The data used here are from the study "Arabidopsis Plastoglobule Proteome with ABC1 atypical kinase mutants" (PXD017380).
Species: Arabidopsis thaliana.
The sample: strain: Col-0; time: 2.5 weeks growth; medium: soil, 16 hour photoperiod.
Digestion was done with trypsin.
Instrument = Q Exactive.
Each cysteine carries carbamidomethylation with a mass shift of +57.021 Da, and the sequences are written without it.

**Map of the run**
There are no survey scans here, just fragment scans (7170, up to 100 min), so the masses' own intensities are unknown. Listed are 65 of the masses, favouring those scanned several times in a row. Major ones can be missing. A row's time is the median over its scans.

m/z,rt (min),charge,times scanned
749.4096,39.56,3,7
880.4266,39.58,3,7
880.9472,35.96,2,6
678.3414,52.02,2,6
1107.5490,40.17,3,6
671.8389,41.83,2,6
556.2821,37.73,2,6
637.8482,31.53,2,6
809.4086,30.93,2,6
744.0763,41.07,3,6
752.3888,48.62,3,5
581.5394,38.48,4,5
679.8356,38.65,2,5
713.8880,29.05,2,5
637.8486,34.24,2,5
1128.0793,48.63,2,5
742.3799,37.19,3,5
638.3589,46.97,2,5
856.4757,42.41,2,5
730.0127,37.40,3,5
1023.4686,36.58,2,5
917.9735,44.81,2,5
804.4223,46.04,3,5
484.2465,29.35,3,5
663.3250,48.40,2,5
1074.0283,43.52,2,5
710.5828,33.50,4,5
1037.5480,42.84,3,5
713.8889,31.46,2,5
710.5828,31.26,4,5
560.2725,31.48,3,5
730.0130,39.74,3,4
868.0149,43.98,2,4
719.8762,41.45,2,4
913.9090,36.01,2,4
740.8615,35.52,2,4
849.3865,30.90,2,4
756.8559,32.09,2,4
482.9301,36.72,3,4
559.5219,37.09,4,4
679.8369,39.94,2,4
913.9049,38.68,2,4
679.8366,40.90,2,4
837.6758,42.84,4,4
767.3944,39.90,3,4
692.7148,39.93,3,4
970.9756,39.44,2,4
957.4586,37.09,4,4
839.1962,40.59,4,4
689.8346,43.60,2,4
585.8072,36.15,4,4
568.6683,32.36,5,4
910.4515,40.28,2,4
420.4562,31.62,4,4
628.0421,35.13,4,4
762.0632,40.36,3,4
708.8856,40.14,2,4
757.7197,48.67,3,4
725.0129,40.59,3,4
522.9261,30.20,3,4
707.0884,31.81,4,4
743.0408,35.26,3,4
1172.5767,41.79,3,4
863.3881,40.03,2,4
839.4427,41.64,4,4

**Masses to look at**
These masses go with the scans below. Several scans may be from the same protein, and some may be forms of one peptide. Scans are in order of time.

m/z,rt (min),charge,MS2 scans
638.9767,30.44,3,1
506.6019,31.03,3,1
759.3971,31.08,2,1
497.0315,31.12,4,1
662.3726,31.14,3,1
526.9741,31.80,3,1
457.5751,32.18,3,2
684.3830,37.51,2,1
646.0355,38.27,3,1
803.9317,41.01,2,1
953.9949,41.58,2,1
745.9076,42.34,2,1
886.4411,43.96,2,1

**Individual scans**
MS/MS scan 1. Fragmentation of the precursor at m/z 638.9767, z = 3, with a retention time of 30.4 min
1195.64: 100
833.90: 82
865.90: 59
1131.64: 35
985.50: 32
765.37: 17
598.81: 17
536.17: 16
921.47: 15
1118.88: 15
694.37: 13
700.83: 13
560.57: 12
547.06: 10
Marked peaks:
mz,ion
694.37,y5
985.50,y7 +YQ
1195.64,y9 +PI
865.90,y14++
833.90,y14-CH4SO++
Putative IDs:
1. AISDEGM(ox)PIYQRPFM(ox)K 90%

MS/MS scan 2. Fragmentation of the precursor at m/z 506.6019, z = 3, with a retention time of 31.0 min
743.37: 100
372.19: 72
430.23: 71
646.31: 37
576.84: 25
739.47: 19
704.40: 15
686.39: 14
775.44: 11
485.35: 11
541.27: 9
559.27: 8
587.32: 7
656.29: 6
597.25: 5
Marked peaks:
mz,ion
430.23,y4
559.27,y5 +E
646.31,y6 +S
743.37,y7 +P
372.19,y7++
704.40,b6
775.44,b7 +A
541.27,y5-H2O
686.39,b6-H2O
597.25,internal PSEPGE
Putative IDs:
1. VKLDFTAPSEPGEK 90%

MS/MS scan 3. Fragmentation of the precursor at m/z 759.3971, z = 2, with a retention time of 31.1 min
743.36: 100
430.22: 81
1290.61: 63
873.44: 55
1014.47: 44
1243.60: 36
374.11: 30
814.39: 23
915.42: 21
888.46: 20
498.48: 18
Marked peaks:
mz,ion
430.22,y4
814.39,y8
915.42,y9 +T
1290.61,y12 +LDF
Putative IDs:
1. VKLDFTAPSEPGEK 90%

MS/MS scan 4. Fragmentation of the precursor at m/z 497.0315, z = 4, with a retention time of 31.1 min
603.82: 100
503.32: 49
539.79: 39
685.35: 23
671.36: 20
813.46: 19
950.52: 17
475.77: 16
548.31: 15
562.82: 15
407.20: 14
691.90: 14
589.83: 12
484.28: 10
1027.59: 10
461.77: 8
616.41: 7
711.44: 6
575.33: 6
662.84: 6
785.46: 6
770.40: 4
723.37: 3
Marked peaks:
mz,ion
503.32,y5
616.41,y6 +I
691.90,y12++
407.20,b3 +SYR
813.46,b7
950.52,b8 +H
475.77,b8++
539.79,b9++ +Q
603.82,b10++ +Q
685.35,b11++ +Y
770.40,b13++ +IG
Putative IDs:
1. SYRPVPLHQQYIGISVK 99%

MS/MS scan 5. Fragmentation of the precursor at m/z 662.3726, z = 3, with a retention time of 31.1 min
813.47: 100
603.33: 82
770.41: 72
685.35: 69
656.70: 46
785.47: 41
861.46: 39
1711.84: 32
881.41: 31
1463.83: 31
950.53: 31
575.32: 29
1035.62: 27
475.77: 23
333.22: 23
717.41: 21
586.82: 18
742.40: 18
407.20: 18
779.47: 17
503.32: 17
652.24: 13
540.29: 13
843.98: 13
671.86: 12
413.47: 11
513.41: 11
Same neutral mass as scan 4, in a different charge state and at about the same time. Recurring here: scan 4's b7, b8, b8++, b11++, b13++ and y5.
Marked peaks:
mz,ion
333.22,y3 +SVK
503.32,y5 +GI
779.47,y7 +YI
586.82,y10++ +HQQ
603.33,b5
813.47,b7 +PL
950.53,b8 +H
475.77,b8++
685.35,b11++ +QQY
770.41,b13++ +IG
1463.83,y13-H2O
861.46,b15-H2O++
785.47,a7
656.70,prec-NH3+++
Putative IDs:
1. SYRPVPLHQQYIGISVK 99%

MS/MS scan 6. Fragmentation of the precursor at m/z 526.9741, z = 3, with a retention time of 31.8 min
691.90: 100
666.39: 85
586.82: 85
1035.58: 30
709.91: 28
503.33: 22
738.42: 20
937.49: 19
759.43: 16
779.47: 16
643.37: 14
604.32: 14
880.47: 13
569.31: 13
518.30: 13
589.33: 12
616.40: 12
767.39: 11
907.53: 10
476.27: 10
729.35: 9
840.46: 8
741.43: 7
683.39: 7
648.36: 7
Marked peaks:
mz,ion
616.40,y6
779.47,y7 +Y
907.53,y8 +Q
1035.58,y9 +Q
518.30,y9++
586.82,y10++ +H
643.37,y11++ +L
691.90,y12++ +P
741.43,y13++ +V
683.39,y12-NH3++
476.27,internal PLHQ
604.32,internal PLHQQ
767.39,internal PLHQQY
Putative IDs:
1. PVPLHQQYIGISVK 99%

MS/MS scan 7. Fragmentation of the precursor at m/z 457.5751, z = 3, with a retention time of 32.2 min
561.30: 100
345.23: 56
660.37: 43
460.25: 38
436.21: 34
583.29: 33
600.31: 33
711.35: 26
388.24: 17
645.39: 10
Marked peaks:
mz,ion
460.25,y4
561.30,y5 +T
660.37,y6 +V
583.29,b5
711.35,b6 +Q
Putative IDs:
1. KSGYFQVTDLGR 90%

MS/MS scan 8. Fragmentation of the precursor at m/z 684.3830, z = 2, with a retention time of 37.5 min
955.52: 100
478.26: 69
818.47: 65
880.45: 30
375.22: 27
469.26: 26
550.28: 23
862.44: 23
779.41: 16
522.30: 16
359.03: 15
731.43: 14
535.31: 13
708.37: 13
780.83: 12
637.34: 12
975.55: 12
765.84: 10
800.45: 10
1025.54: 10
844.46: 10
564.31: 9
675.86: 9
Marked peaks:
mz,ion
375.22,y3 +LDK
731.43,y7
818.47,y8 +S
955.52,y9 +H
478.26,y9++
637.34,b6
708.37,b7 +A
779.41,b8 +A
880.45,b9 +T
800.45,y8-H2O
469.26,y9-H2O++
862.44,b9-H2O
675.86,prec-NH3++
Putative IDs:
1. ADLIHSAATILDK 99%

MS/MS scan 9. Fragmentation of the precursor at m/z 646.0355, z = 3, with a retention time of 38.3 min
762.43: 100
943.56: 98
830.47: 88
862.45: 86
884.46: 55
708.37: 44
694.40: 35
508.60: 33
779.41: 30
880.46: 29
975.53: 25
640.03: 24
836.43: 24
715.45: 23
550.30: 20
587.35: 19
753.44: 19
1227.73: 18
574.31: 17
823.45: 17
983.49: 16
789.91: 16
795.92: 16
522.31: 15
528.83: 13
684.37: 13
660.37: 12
Relative to scan 8, the neutral mass is about 568.33 Da heavier. Recurring here: scan 8's b7, b8 and b9. Moved by the same mass, divided by the ion's charge: that scan's y3 to 943.56 (y8 here), y9++ to 762.43 (y14++ here).
Marked peaks:
mz,ion
587.35,y5
715.45,y6 +K
830.47,y7 +D
943.56,y8 +L
528.83,y9++ +I
762.43,y14++
550.30,b5
708.37,b7 +SA
779.41,b8 +A
880.46,b9 +T
753.44,y14-H2O++
862.45,b9-H2O
975.53,b10-H2O
640.03,prec-H2O+++
Putative IDs:
1. ADLIHSAATILDKNNLVK 99%

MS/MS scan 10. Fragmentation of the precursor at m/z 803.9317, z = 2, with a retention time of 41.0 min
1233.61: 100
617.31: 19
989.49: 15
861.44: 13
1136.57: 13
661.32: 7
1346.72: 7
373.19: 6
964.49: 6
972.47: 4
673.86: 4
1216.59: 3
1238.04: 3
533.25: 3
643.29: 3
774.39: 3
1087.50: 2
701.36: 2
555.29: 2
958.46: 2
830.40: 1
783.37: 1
Marked peaks:
mz,ion
533.25,y4
661.32,y5 +Q
774.39,y6 +I
861.44,y7 +S
989.49,y8 +Q
1136.57,y9 +F
1233.61,y10 +P
617.31,y10++
1346.72,y11 +I
673.86,y11++
972.47,y8-NH3
1216.59,y10-NH3
373.19,internal PFQ
701.36,internal PFQSIQ
Putative IDs:
1. FLIPFQSIQEQEK 99%

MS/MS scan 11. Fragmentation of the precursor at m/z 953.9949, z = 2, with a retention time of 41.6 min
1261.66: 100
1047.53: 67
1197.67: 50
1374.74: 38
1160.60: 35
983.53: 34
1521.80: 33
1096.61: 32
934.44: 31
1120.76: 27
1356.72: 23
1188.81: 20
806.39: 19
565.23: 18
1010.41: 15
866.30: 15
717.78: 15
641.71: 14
Marked peaks:
mz,ion
806.39,y6
934.44,y7 +Q
1047.53,y8 +L
1160.60,y9 +I
1261.66,y10 +T
1374.74,y11 +L
983.53,y8-CH4SO
1096.61,y9-CH4SO
1197.67,y10-CH4SO
1356.72,y11-H2O
Putative IDs:
1. TNVAM(ox)LTILQQLEM(ox)NR 90%

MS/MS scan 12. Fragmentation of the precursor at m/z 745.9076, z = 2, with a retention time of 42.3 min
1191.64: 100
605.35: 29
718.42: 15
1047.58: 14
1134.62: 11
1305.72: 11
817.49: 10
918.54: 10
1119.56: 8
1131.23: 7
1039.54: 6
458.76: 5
Marked peaks:
mz,ion
605.35,y5
718.42,y6 +L
817.49,y7 +V
918.54,y8 +T
1047.58,y9 +E
1134.62,y10 +S
1191.64,y11 +G
Putative IDs:
1. WLGSETVLPVSFR 99%

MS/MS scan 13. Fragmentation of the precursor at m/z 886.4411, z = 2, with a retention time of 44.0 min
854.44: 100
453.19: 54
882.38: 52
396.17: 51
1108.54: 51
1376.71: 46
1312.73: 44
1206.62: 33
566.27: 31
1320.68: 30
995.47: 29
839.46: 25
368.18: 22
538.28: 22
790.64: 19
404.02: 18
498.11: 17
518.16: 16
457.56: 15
Marked peaks:
mz,ion
1206.62,y10
1376.71,y12 +GL
396.17,b3 +(pyro)-QFH
453.19,b4 +G
566.27,b5 +L
882.38,b8 +SND
995.47,b9 +I
1108.54,b10 +L
538.28,a5
854.44,prec-CH4SO++
Putative IDs:
1. (pyro)-QFHGLSNDILM(ox)QLEK 90%

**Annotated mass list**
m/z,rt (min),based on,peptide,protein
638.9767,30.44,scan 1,AISDEGM(ox)PIYQRPFM(ox)K,ATJ3 (or a close relative)
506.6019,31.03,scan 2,VKLDFTAPSEPGEK,BRR2A
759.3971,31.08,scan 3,VKLDFTAPSEPGEK,BRR2A
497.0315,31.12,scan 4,SYRPVPLHQQYIGISVK,BRR2A
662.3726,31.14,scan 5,SYRPVPLHQQYIGISVK,BRR2A
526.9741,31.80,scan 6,PVPLHQQYIGISVK,BRR2A
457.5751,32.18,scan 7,KSGYFQVTDLGR,BRR2A
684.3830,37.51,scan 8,ADLIHSAATILDK,BRR2A (or a close relative)
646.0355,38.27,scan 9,ADLIHSAATILDKNNLVK,BRR2A
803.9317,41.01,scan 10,FLIPFQSIQEQEK,rpoC2
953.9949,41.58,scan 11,TNVAM(ox)LTILQQLEM(ox)NR,BRR2A
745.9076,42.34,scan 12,WLGSETVLPVSFR,BRR2A
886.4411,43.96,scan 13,(pyro)-QFHGLSNDILM(ox)QLEK,BRR2A

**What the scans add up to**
- Scans 2, 3, 4, 5, 6, 7, 8, 9, 11, 12 and 13: 9 peptides of DExH-box ATP-dependent RNA helicase DExH12 (BRR2A, Q9SYP1). These scans cover residues 534-549, 703-719, 978-995, 999-1010, 1155-1169, 1299-1311 and 2123-2136 of its 2171 residues. 1 of the peptides could also come from a close relative.